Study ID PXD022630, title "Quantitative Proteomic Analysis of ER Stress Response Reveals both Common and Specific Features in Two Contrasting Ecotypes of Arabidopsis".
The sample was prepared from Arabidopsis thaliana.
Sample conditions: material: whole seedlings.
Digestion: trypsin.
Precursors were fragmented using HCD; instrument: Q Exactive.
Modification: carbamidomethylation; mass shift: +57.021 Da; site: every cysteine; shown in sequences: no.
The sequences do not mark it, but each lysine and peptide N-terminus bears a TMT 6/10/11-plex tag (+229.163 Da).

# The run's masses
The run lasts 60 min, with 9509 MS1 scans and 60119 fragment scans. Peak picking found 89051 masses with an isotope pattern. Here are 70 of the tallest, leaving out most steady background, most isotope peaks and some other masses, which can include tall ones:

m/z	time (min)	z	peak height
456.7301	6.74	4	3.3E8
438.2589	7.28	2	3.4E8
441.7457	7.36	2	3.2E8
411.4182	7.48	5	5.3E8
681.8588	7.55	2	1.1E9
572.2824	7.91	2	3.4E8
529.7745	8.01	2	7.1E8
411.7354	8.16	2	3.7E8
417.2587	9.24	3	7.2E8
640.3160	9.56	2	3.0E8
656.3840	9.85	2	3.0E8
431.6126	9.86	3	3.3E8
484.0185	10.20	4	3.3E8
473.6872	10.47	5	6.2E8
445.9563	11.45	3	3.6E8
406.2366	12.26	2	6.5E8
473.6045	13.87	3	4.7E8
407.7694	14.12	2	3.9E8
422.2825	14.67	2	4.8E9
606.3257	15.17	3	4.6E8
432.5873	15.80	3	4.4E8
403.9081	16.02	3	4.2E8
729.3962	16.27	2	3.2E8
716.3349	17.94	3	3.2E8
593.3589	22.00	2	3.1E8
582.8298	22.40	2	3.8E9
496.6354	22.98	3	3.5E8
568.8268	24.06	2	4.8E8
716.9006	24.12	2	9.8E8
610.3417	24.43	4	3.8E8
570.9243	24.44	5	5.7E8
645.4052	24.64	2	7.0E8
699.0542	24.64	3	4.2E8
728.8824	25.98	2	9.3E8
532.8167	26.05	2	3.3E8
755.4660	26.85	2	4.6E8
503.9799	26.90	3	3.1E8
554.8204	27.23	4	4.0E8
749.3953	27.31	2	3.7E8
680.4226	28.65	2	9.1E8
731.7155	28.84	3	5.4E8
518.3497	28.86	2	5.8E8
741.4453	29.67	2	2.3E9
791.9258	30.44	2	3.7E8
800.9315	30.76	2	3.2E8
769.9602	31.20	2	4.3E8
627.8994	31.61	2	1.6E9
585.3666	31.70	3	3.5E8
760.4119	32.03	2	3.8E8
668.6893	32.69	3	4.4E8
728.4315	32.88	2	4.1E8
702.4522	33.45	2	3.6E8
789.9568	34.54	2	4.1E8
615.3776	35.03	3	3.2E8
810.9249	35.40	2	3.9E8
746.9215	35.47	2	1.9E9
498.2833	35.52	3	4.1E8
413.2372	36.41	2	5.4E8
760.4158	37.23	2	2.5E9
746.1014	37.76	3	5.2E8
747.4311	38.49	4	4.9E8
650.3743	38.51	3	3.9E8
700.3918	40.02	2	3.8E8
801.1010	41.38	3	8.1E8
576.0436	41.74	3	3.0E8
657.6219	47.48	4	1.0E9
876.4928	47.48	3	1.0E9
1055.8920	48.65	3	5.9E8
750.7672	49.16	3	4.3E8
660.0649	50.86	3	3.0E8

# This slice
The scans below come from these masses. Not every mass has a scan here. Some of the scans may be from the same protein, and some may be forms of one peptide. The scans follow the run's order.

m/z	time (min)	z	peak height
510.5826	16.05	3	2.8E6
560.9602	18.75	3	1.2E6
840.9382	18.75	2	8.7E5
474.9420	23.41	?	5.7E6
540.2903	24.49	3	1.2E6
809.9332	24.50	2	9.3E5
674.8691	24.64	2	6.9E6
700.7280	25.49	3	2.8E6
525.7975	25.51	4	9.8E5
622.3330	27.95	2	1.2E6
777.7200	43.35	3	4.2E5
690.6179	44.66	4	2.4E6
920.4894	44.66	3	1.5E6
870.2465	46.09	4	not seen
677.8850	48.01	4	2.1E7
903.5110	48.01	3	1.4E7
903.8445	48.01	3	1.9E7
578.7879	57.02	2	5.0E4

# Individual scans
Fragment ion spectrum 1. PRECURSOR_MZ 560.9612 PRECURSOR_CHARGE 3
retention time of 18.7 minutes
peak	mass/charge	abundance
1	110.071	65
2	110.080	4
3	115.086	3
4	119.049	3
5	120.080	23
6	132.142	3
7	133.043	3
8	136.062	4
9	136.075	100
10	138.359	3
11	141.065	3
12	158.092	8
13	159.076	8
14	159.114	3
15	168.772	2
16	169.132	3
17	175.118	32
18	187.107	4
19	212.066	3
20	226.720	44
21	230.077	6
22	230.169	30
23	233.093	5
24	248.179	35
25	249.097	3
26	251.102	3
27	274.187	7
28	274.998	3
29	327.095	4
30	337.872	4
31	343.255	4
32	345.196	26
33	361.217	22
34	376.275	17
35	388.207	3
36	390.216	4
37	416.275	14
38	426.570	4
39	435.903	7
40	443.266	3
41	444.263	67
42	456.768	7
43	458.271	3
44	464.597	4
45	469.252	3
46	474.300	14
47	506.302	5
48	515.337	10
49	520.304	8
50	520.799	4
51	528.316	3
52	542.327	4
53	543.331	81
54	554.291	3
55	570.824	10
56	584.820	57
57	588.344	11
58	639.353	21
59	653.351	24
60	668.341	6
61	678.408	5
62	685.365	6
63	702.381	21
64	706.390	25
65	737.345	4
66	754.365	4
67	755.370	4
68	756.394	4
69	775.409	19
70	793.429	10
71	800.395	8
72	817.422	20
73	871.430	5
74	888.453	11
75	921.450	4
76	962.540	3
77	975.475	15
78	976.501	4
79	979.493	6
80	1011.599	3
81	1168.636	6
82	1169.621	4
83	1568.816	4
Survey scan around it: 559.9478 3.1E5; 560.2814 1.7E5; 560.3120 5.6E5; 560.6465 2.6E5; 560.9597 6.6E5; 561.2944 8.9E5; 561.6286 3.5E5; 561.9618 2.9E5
Ranked matches:
- DVVYSADNNLSVR | very strong
Source protein: Probable carboxylesterase 12 (CXE12, Q9SMN0)
Ion assignments:
mz,ion
136.08,imm(Y)
141.07,internal-SA-H2O
158.09,y1-NH3
159.08,internal-SA
159.11,internal-SV-CO
175.12,y1
187.11,internal-SV
230.08,internal-DN
230.17,tag ion
233.09,internal-YS-H2O
251.10,internal-YS
274.19,y2
345.20,b1
361.22,y3
416.28,a2
444.26,b2
474.30,y4
515.34,a3
543.33,b3
588.34,y5
678.41,a4
685.37,y6-NH3
702.38,y6
706.39,b4
775.41,b5-H2O
793.43,b5
800.40,y7-NH3
817.42,y7
871.43,y8-NH3
888.45,y8
975.48,y9
979.49,b7

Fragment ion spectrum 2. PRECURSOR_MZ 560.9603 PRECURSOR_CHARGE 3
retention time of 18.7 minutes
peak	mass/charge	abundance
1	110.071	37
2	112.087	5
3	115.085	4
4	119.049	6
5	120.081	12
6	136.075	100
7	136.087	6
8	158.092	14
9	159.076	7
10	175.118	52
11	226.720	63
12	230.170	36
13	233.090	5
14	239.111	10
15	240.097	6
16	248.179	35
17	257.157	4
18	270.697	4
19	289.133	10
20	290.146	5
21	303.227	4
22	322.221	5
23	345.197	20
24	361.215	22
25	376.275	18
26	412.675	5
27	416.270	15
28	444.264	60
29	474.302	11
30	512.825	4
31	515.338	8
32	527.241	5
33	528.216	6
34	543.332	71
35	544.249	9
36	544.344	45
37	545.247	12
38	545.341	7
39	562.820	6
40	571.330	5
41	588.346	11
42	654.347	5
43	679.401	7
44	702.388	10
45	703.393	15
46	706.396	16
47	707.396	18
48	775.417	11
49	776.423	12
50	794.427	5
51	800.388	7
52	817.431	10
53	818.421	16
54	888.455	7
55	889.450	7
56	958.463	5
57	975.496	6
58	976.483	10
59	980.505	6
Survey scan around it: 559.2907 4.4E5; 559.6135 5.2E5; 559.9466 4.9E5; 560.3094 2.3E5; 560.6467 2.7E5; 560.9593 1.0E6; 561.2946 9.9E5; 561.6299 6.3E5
The same precursor as scan 1 and at about the same time. The peaks in common include scan 1's b3, b4, y1, y3, y4, y5, y6 and y8.
Ranked matches:
- DVVYSADNNLSVR | very strong
Source protein: Probable carboxylesterase 12 (CXE12, Q9SMN0)
Ion assignments:
mz,ion
112.09,imm(R-NH3)
136.08,imm(Y)
158.09,y1-NH3
159.08,internal-SA
175.12,y1
230.17,tag ion
257.16,y2-NH3
345.20,b1
361.22,y3
416.27,a2
444.26,b2
474.30,y4
515.34,a3
543.33,b3
544.34,b3+i
545.34,b3+2i
588.35,y5
702.39,y6
706.40,b4
775.42,b5-H2O
800.39,y7-NH3
888.46,y8
889.45,y8+i
958.46,y9-NH3

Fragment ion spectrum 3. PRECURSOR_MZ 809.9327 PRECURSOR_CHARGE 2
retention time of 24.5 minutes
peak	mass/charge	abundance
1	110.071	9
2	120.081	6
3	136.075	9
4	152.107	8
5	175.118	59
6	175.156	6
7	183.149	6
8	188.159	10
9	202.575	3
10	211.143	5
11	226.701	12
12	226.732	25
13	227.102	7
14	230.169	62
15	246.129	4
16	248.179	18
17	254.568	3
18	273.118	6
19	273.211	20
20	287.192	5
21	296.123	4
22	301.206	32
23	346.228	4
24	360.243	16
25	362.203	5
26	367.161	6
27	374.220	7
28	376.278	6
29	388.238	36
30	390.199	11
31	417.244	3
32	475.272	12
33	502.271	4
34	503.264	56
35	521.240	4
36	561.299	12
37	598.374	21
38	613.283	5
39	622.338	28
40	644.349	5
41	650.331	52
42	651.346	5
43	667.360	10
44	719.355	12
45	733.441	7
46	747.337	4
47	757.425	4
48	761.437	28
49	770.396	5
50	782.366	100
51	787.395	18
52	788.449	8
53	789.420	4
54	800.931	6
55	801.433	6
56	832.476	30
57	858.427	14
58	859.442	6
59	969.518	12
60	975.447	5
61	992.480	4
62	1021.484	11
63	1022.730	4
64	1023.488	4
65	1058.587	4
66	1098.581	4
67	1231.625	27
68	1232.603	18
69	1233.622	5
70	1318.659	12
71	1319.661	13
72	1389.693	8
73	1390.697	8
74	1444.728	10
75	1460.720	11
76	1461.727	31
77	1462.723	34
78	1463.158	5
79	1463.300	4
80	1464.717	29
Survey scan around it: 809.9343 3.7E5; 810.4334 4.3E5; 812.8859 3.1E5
Ranked matches:
- ASPLYAPESALDR | very strong
Source protein: Probable mitochondrial-processing peptidase subunit alpha-1, mitochondrial (MPPalpha1, Q9ZU25)
Ion assignments:
mz,ion
136.08,imm(Y)
175.12,y1
230.17,tag ion
273.12,y2-NH3
273.21,a1
301.21,b1
360.24,a2
388.24,b2
561.30,y5
598.37,b4
613.28,internal-PESALD
733.44,a5
761.44,b5
787.40,y7
800.93,prec-H2O²⁺
801.43,prec-H2O²⁺+i
832.48,b6
858.43,y8
859.44,y8+i
1021.48,y9
1231.63,y11
1318.66,y12
1319.66,y12+i

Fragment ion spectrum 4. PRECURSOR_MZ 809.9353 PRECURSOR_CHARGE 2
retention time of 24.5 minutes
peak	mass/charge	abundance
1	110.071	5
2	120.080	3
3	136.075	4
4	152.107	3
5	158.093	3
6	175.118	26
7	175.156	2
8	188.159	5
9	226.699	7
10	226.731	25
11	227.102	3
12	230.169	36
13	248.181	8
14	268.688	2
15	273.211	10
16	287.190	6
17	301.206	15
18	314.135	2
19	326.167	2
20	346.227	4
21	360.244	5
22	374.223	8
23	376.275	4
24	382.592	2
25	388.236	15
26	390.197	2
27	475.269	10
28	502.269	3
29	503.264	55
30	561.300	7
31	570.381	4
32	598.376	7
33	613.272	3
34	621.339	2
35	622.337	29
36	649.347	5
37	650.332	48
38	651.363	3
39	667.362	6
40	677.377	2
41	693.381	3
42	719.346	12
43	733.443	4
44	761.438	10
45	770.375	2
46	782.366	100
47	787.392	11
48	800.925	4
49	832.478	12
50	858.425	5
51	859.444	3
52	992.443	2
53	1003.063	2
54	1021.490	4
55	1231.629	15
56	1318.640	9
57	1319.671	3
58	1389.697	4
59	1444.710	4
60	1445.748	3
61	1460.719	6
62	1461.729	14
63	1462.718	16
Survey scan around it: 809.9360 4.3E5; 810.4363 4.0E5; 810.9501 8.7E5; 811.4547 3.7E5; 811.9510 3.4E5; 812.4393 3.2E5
The same precursor as scan 3 and at about the same time. Recurring here: scan 3's b6, y1, y5, y7, y8, y9, y11 and y12.
Ranked matches:
- ASPLYAPESALDR | very strong
Source protein: Probable mitochondrial-processing peptidase subunit alpha-1, mitochondrial (MPPalpha1, Q9ZU25)
Ion assignments:
mz,ion
136.08,imm(Y)
158.09,y1-NH3
175.12,y1
230.17,tag ion
273.21,a1
301.21,b1
314.14,internal-PES
360.24,a2
388.24,b2
561.30,y5
570.38,a4
598.38,b4
613.27,internal-PESALD
733.44,a5
761.44,b5
770.38,y7-NH3
787.39,y7
800.93,prec-H2O²⁺
832.48,b6
858.43,y8
1021.49,y9
1231.63,y11
1318.64,y12

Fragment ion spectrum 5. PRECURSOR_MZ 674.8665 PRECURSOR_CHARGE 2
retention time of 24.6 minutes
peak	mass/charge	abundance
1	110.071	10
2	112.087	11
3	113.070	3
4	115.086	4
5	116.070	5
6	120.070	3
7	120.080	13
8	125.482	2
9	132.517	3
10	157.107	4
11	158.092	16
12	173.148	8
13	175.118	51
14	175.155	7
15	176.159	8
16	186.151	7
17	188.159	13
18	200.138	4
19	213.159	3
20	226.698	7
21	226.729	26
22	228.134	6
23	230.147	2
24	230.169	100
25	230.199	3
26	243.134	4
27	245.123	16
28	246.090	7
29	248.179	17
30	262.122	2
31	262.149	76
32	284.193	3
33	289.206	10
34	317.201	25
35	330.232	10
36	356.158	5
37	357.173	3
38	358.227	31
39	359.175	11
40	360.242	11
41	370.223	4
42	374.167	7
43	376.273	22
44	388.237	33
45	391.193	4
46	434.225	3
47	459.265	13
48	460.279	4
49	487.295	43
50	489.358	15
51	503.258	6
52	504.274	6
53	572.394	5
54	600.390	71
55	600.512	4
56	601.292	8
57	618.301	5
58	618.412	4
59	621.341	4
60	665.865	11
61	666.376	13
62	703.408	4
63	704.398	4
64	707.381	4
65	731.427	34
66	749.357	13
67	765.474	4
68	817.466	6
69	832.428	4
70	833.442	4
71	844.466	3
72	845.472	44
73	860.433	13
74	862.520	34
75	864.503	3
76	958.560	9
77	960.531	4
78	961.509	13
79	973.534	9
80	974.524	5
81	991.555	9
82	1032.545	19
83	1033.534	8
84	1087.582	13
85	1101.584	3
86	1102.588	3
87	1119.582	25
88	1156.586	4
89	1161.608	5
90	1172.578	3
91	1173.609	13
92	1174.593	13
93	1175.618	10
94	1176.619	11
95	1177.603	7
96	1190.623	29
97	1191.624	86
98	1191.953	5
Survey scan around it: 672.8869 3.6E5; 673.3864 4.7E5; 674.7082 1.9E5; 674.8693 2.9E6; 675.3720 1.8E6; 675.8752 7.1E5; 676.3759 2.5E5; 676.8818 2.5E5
Ranked matches:
- SAVLMNLESR | strong
Source protein: Probable mitochondrial-processing peptidase subunit alpha-1, mitochondrial (MPPalpha1, Q9ZU25)
Ion assignments:
mz,ion
112.09,imm(R-NH3)
157.11,y1-H2O
158.09,y1-NH3
175.12,y1
200.14,internal-NL-CO
213.16,internal-VL
228.13,internal-NL
230.17,tag ion
243.13,internal-LE
245.12,y2-NH3
246.09,internal-MN
262.15,y2
284.19,internal-AVL
289.21,a1
317.20,b1
357.17,internal-NLE
359.18,internal-LMN
360.24,a2
370.22,b2-H2O
374.17,y3-NH3
388.24,b2
391.19,y3
504.27,y4
572.39,a4
600.39,b4
601.29,y5-NH3
665.87,prec-H2O²⁺
666.38,prec-H2O²⁺+i
731.43,b5
749.36,y6
817.47,a6
845.47,b6
958.56,b7
961.51,y8
1032.55,y9
1033.53,y9+i
1087.58,b8

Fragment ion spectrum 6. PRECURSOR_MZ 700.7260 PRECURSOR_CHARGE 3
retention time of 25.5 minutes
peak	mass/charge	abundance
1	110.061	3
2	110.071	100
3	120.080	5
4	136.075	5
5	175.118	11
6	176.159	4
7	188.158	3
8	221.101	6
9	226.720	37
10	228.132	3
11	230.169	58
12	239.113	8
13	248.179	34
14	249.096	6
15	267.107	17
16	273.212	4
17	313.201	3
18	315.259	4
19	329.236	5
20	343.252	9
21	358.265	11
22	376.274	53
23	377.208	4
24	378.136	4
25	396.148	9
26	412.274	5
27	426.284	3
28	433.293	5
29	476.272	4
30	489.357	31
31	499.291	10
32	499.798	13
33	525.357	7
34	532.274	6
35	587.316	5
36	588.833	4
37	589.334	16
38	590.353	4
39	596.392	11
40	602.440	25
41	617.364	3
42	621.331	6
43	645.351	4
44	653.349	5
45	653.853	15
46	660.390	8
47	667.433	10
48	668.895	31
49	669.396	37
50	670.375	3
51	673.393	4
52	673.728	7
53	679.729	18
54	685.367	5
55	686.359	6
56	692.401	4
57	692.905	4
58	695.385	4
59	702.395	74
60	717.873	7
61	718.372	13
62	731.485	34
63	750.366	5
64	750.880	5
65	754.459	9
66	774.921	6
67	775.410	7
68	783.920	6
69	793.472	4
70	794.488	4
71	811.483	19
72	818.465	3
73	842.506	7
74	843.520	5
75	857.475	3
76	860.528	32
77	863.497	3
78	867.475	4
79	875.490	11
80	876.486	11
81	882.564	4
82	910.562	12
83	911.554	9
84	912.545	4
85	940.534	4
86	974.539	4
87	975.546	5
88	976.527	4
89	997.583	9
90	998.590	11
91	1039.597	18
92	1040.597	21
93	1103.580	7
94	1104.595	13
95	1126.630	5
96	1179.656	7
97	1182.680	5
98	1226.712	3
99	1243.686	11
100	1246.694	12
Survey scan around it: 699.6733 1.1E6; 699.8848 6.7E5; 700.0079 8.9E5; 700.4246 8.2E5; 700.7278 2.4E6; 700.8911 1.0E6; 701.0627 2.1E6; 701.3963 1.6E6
Ranked matches:
- M(ox)VLAASGVEHEELLK | strong
Source protein: Probable mitochondrial-processing peptidase subunit alpha-1, mitochondrial (MPPalpha1, Q9ZU25)
Ion assignments:
mz,ion
110.07,imm(H)
230.17,tag ion
358.27,y1-H2O
376.27,y1
377.21,b1
378.14,internal-EHE-H2O
396.15,internal-EHE
412.27,b2-CH4SO
476.27,b2
489.36,y2
499.29,y6²⁺
525.36,b3-CH4SO
596.39,b4-CH4SO
602.44,y3
660.39,b4
667.43,b5-CH4SO
731.49,y4
754.46,b6-CH4SO
811.48,b7-CH4SO
818.47,b6
842.51,y5-H2O
843.52,y5-H2O+i
857.48,b7-H2O
860.53,y5
875.49,b7
876.49,b7+i
910.56,b8-CH4SO
911.55,b8-CH4SO+i
912.55,b8-CH4SO+2i
974.54,b8
975.55,b8+i
997.58,y6
998.59,y6+i
1039.60,b9-CH4SO
1040.60,b9-CH4SO+i
1103.58,b9
1126.63,y7

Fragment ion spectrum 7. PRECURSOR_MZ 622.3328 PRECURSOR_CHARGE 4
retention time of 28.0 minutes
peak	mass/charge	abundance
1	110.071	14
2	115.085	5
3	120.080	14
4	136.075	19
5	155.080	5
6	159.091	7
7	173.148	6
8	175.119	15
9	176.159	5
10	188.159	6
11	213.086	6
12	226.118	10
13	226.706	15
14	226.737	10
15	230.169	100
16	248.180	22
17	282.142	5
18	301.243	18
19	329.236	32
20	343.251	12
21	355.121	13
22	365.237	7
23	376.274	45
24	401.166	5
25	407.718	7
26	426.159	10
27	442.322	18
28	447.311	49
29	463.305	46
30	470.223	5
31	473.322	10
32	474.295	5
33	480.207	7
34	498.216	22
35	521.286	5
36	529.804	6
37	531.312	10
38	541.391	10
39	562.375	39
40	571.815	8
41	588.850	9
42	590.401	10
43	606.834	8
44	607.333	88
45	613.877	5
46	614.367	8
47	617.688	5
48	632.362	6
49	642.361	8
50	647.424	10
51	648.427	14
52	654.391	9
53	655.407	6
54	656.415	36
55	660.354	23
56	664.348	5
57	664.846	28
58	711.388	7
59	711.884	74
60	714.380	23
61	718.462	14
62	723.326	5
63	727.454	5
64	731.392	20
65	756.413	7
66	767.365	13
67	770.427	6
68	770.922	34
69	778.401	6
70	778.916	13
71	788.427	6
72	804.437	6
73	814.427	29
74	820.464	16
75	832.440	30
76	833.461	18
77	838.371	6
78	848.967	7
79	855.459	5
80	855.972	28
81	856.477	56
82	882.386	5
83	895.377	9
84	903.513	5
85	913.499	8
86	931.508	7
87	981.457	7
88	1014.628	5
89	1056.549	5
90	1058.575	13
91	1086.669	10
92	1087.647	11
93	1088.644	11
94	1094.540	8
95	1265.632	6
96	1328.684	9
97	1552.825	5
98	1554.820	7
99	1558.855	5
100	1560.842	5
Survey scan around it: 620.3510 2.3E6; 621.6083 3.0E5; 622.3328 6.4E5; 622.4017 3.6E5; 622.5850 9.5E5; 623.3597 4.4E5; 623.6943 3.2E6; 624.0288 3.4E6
Ranked matches:
- LMGEATVPPSSEPQN(deam)GVVSK | very strong
Source protein: Probable carboxylesterase 12 (CXE12, Q9SMN0)
Ion assignments:
mz,ion
230.17,tag ion
282.14,internal-PPS
343.25,b1
376.27,y1
401.17,internal-PSSE
463.31,y2
474.30,b2
498.22,internal-PPSSE
521.29,y8-NH3²⁺
529.80,y8²⁺
531.31,b3
562.38,y3
632.36,a4
660.35,b4
718.46,y5
731.39,b5
778.40,y13²⁺
804.44,a6
814.43,b6-H2O
832.44,b6
903.51,a7
913.50,b7-H2O
931.51,b7

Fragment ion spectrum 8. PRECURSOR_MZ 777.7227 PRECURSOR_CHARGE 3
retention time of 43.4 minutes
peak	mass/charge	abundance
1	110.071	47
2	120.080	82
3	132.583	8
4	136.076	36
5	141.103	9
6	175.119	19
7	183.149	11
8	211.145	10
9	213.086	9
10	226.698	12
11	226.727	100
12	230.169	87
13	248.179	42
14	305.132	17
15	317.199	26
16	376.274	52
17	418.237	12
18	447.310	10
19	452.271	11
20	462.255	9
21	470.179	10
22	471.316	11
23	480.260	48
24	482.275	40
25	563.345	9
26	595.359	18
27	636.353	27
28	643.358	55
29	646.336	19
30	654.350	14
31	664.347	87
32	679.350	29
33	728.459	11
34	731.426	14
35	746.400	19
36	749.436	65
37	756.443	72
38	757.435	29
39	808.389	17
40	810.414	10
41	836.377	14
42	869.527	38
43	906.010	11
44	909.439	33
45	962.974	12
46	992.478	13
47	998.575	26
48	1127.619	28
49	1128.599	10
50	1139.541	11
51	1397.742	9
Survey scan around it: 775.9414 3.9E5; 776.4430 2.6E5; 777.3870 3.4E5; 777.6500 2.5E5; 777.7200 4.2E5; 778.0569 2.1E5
Ranked matches:
- LNGELLEEFM(ox)TENFTAAR with an M+1 precursor | very strong
Source protein: Probable mitochondrial-processing peptidase subunit alpha-1, mitochondrial (MPPalpha1, Q9ZU25)
Ion assignments:
mz,ion
120.08,imm(F)
175.12,y1
230.17,tag ion
418.24,y4
643.36,b4
679.35,y6
756.44,b5
757.44,b5+i
808.39,y7
869.53,b6
909.44,y8
992.48,y9-CH4SO
998.58,b7
1127.62,b8
1139.54,y10-CH4SO

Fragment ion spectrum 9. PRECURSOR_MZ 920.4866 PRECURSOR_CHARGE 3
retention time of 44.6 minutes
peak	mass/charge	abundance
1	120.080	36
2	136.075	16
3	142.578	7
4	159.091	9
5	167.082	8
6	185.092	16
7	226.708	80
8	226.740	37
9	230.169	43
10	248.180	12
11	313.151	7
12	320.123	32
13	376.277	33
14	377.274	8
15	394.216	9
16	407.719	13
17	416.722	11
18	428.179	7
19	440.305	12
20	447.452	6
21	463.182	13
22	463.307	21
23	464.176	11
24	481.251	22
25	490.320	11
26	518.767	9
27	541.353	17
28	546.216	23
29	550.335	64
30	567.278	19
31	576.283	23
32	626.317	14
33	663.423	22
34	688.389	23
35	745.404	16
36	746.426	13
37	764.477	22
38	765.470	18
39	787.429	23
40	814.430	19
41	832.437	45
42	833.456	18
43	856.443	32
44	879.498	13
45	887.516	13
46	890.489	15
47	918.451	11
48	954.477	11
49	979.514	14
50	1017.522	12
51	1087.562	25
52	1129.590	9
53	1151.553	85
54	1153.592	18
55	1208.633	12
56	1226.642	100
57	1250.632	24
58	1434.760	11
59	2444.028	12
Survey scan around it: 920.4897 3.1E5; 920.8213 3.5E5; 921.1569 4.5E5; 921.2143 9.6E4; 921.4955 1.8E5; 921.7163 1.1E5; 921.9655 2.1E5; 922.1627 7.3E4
Ranked matches:
- PLTM(ox)GSFGDVLAVPSYDTISSK | very strong
Source protein: Probable mitochondrial-processing peptidase subunit alpha-1, mitochondrial (MPPalpha1, Q9ZU25)
Ion assignments:
mz,ion
120.08,imm(F)
136.08,imm(Y)
167.08,internal-PS-H2O
185.09,internal-PS
230.17,tag ion
320.12,internal-FGD
376.28,y1
377.27,y1+i
440.31,b2
463.18,internal-PSYD
463.31,y2
541.35,b3
550.34,y3
663.42,y4
688.39,b4
745.40,b5
746.43,y12-H2O²⁺
764.48,y5
765.47,y5+i
814.43,b6-H2O
832.44,b6
879.50,y6
979.51,b7
1087.56,b9-CH4SO
1129.59,y8
1151.55,b9
1208.63,y9-H2O
1226.64,y9
1250.63,b10
1434.76,b12

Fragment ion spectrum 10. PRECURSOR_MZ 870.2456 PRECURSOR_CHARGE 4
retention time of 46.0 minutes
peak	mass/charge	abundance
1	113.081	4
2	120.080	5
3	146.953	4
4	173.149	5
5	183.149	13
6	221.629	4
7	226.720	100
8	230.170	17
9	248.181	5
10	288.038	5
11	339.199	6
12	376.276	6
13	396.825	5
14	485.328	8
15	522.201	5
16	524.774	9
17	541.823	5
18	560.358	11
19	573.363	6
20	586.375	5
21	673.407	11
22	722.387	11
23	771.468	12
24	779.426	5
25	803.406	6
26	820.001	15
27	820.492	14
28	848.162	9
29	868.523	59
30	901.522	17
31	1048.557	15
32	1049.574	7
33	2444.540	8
Ranked matches:
- AALTSLDM(ox)PLQGVSLPPPLADKVEPSK | strong
Source protein: Probable mitochondrial-processing peptidase subunit alpha-1, mitochondrial (MPPalpha1, Q9ZU25)
Ion assignments:
mz,ion
230.17,tag ion
339.20,internal-PLQ
376.28,y1
485.33,b3
560.36,y3
573.36,y6²⁺
586.38,b4
673.41,b5
771.47,y10²⁺
820.00,y11²⁺
820.49,y11²⁺+i
868.52,y12²⁺
901.52,b7
1048.56,b8
1049.57,b8+i

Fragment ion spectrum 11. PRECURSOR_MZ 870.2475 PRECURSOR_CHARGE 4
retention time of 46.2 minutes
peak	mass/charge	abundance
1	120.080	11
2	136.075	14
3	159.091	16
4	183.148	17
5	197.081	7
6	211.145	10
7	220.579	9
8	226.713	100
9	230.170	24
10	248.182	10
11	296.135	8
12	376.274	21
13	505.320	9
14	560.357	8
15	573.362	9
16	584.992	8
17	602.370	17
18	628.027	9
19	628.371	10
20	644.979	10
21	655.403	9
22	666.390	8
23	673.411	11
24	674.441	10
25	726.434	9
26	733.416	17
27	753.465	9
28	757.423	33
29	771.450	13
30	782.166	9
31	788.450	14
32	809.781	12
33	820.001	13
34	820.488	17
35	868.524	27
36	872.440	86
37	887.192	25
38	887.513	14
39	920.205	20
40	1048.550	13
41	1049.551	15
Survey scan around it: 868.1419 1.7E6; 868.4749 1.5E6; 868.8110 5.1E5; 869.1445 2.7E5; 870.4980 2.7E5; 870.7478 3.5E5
The same precursor as scan 10 and at about the same time. The peaks in common include scan 10's b5, b8, y1, y3, y6²⁺, y10²⁺, y11²⁺ and y12²⁺.
Ranked matches:
- AALTSLDM(ox)PLQGVSLPPPLADKVEPSK | strong
Source protein: Probable mitochondrial-processing peptidase subunit alpha-1, mitochondrial (MPPalpha1, Q9ZU25)
Ion assignments:
mz,ion
230.17,tag ion
376.27,y1
560.36,y3
573.36,y6²⁺
655.40,b5-H2O
666.39,y8²⁺
673.41,b5
771.45,y10²⁺
788.45,y5
820.00,y11²⁺
820.49,y11²⁺+i
868.52,y12²⁺
1048.55,b8
1049.55,b8+i

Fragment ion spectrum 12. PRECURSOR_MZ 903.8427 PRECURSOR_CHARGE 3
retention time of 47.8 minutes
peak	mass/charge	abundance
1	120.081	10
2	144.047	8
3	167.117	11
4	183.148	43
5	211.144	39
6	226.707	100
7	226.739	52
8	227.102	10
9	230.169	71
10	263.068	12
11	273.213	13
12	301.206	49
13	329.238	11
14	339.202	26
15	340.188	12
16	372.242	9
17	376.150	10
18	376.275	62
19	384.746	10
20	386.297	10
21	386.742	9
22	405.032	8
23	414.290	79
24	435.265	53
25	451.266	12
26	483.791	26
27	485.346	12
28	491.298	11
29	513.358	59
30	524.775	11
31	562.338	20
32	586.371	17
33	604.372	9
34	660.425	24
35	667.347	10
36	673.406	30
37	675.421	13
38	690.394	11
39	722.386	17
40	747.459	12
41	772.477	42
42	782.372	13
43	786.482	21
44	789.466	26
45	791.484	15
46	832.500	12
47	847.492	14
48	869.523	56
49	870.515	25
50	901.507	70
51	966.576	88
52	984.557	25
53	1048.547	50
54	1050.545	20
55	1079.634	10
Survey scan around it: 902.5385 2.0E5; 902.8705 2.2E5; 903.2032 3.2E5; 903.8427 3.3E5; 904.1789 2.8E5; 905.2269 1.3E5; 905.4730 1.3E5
Ranked matches:
- AALTSLDM(ox)PLQGVSLPPPLADK with an M+1 precursor | very strong
Source protein: Probable mitochondrial-processing peptidase subunit alpha-1, mitochondrial (MPPalpha1, Q9ZU25)
Ion assignments:
mz,ion
183.15,internal-PL-CO
211.14,internal-PL
230.17,tag ion
263.07,internal-DM(ox)
273.21,a1
301.21,b1
339.20,internal-PLQ
372.24,b2
376.15,internal-LDM(ox)
376.28,y1
386.74,y5²⁺
435.27,y6²⁺
483.79,y7²⁺
491.30,y2
562.34,y3
586.37,b4
673.41,b5
675.42,y4
772.48,y5
786.48,b6
869.52,y6
870.52,y6+i
901.51,b7
966.58,y7
984.56,b8-CH4SO
1048.55,b8

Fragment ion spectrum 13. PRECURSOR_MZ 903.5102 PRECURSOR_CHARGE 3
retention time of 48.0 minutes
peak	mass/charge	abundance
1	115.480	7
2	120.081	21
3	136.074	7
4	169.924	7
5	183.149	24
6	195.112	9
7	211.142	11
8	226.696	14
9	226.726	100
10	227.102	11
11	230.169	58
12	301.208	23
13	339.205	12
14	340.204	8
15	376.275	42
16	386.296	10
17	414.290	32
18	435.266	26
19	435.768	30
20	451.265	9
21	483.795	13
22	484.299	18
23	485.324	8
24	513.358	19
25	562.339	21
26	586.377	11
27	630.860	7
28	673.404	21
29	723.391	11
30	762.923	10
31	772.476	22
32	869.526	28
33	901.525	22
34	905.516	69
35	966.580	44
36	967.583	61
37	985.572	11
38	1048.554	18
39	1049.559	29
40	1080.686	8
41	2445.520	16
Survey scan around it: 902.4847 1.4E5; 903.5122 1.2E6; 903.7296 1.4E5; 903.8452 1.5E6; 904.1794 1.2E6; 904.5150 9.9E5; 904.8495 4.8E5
Compared with scan 10, this peptide measures about 769.44 Da lighter. Shared peaks include scan 10's b3, b4, b5, b7, b8 and y1. Shifted by that mass, divided by the ion's charge: scan 10's y12²⁺ to 483.80 (y7²⁺ here).
Ranked matches:
- AALTSLDM(ox)PLQGVSLPPPLADK | very strong
Source protein: Probable mitochondrial-processing peptidase subunit alpha-1, mitochondrial (MPPalpha1, Q9ZU25)
Ion assignments:
mz,ion
230.17,tag ion
301.21,b1
339.21,internal-PLQ
376.28,y1
435.27,y6²⁺
483.80,y7²⁺
485.32,b3
562.34,y3
586.38,b4
673.40,b5
772.48,y5
869.53,y6
901.53,b7
966.58,y7
1048.55,b8

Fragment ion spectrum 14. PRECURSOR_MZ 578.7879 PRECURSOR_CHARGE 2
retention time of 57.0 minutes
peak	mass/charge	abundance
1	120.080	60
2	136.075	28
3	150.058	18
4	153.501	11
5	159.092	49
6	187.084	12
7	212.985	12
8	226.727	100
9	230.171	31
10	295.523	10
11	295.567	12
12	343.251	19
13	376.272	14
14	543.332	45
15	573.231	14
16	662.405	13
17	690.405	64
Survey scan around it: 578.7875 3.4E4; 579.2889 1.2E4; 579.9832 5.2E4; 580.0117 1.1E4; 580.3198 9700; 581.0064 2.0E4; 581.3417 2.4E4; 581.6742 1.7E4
Ranked matches:
- IEAFWMM | very strong
Source protein: Probable carboxylesterase 12 (CXE12, Q9SMN0)
Ion assignments:
mz,ion
120.08,imm(F)
150.06,y1
159.09,imm(W)
230.17,tag ion
343.25,b1
543.33,b3
662.41,a4
690.41,b4

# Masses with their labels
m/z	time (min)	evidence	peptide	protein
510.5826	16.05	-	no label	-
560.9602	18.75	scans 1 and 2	DVVYSADNNLSVR	CXE12
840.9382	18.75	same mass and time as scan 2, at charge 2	DVVYSADNNLSVR	CXE12
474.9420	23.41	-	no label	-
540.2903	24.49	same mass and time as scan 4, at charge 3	ASPLYAPESALDR	MPPalpha1
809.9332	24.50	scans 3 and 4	ASPLYAPESALDR	MPPalpha1
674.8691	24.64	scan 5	SAVLMNLESR	MPPalpha1
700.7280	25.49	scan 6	M(ox)VLAASGVEHEELLK	MPPalpha1
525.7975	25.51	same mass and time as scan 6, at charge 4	M(ox)VLAASGVEHEELLK	MPPalpha1
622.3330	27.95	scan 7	LMGEATVPPSSEPQN(deam)GVVSK	CXE12
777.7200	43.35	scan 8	LNGELLEEFM(ox)TENFTAAR with an M+1 precursor	MPPalpha1
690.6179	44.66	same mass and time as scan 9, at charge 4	PLTM(ox)GSFGDVLAVPSYDTISSK	MPPalpha1
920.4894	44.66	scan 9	PLTM(ox)GSFGDVLAVPSYDTISSK	MPPalpha1
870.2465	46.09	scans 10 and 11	AALTSLDM(ox)PLQGVSLPPPLADKVEPSK	MPPalpha1
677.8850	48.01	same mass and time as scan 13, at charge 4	AALTSLDM(ox)PLQGVSLPPPLADK	MPPalpha1
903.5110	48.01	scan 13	AALTSLDM(ox)PLQGVSLPPPLADK	MPPalpha1
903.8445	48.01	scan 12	AALTSLDM(ox)PLQGVSLPPPLADK with an M+1 precursor	MPPalpha1
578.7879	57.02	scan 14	IEAFWMM	CXE12

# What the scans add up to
- Scans 1, 2, 7 and 14: 3 peptides of Probable carboxylesterase 12 (CXE12, Q9SMN0). These scans cover residues 24-56 and 219-225 of its 324 residues.
- Scans 3, 4, 5, 6, 8, 9, 10, 11, 12 and 13: 7 peptides of Probable mitochondrial-processing peptidase subunit alpha-1, mitochondrial (MPPalpha1, Q9ZU25). These scans cover residues 51-77, 227-272, 425-434 and 480-501 of its 503 residues.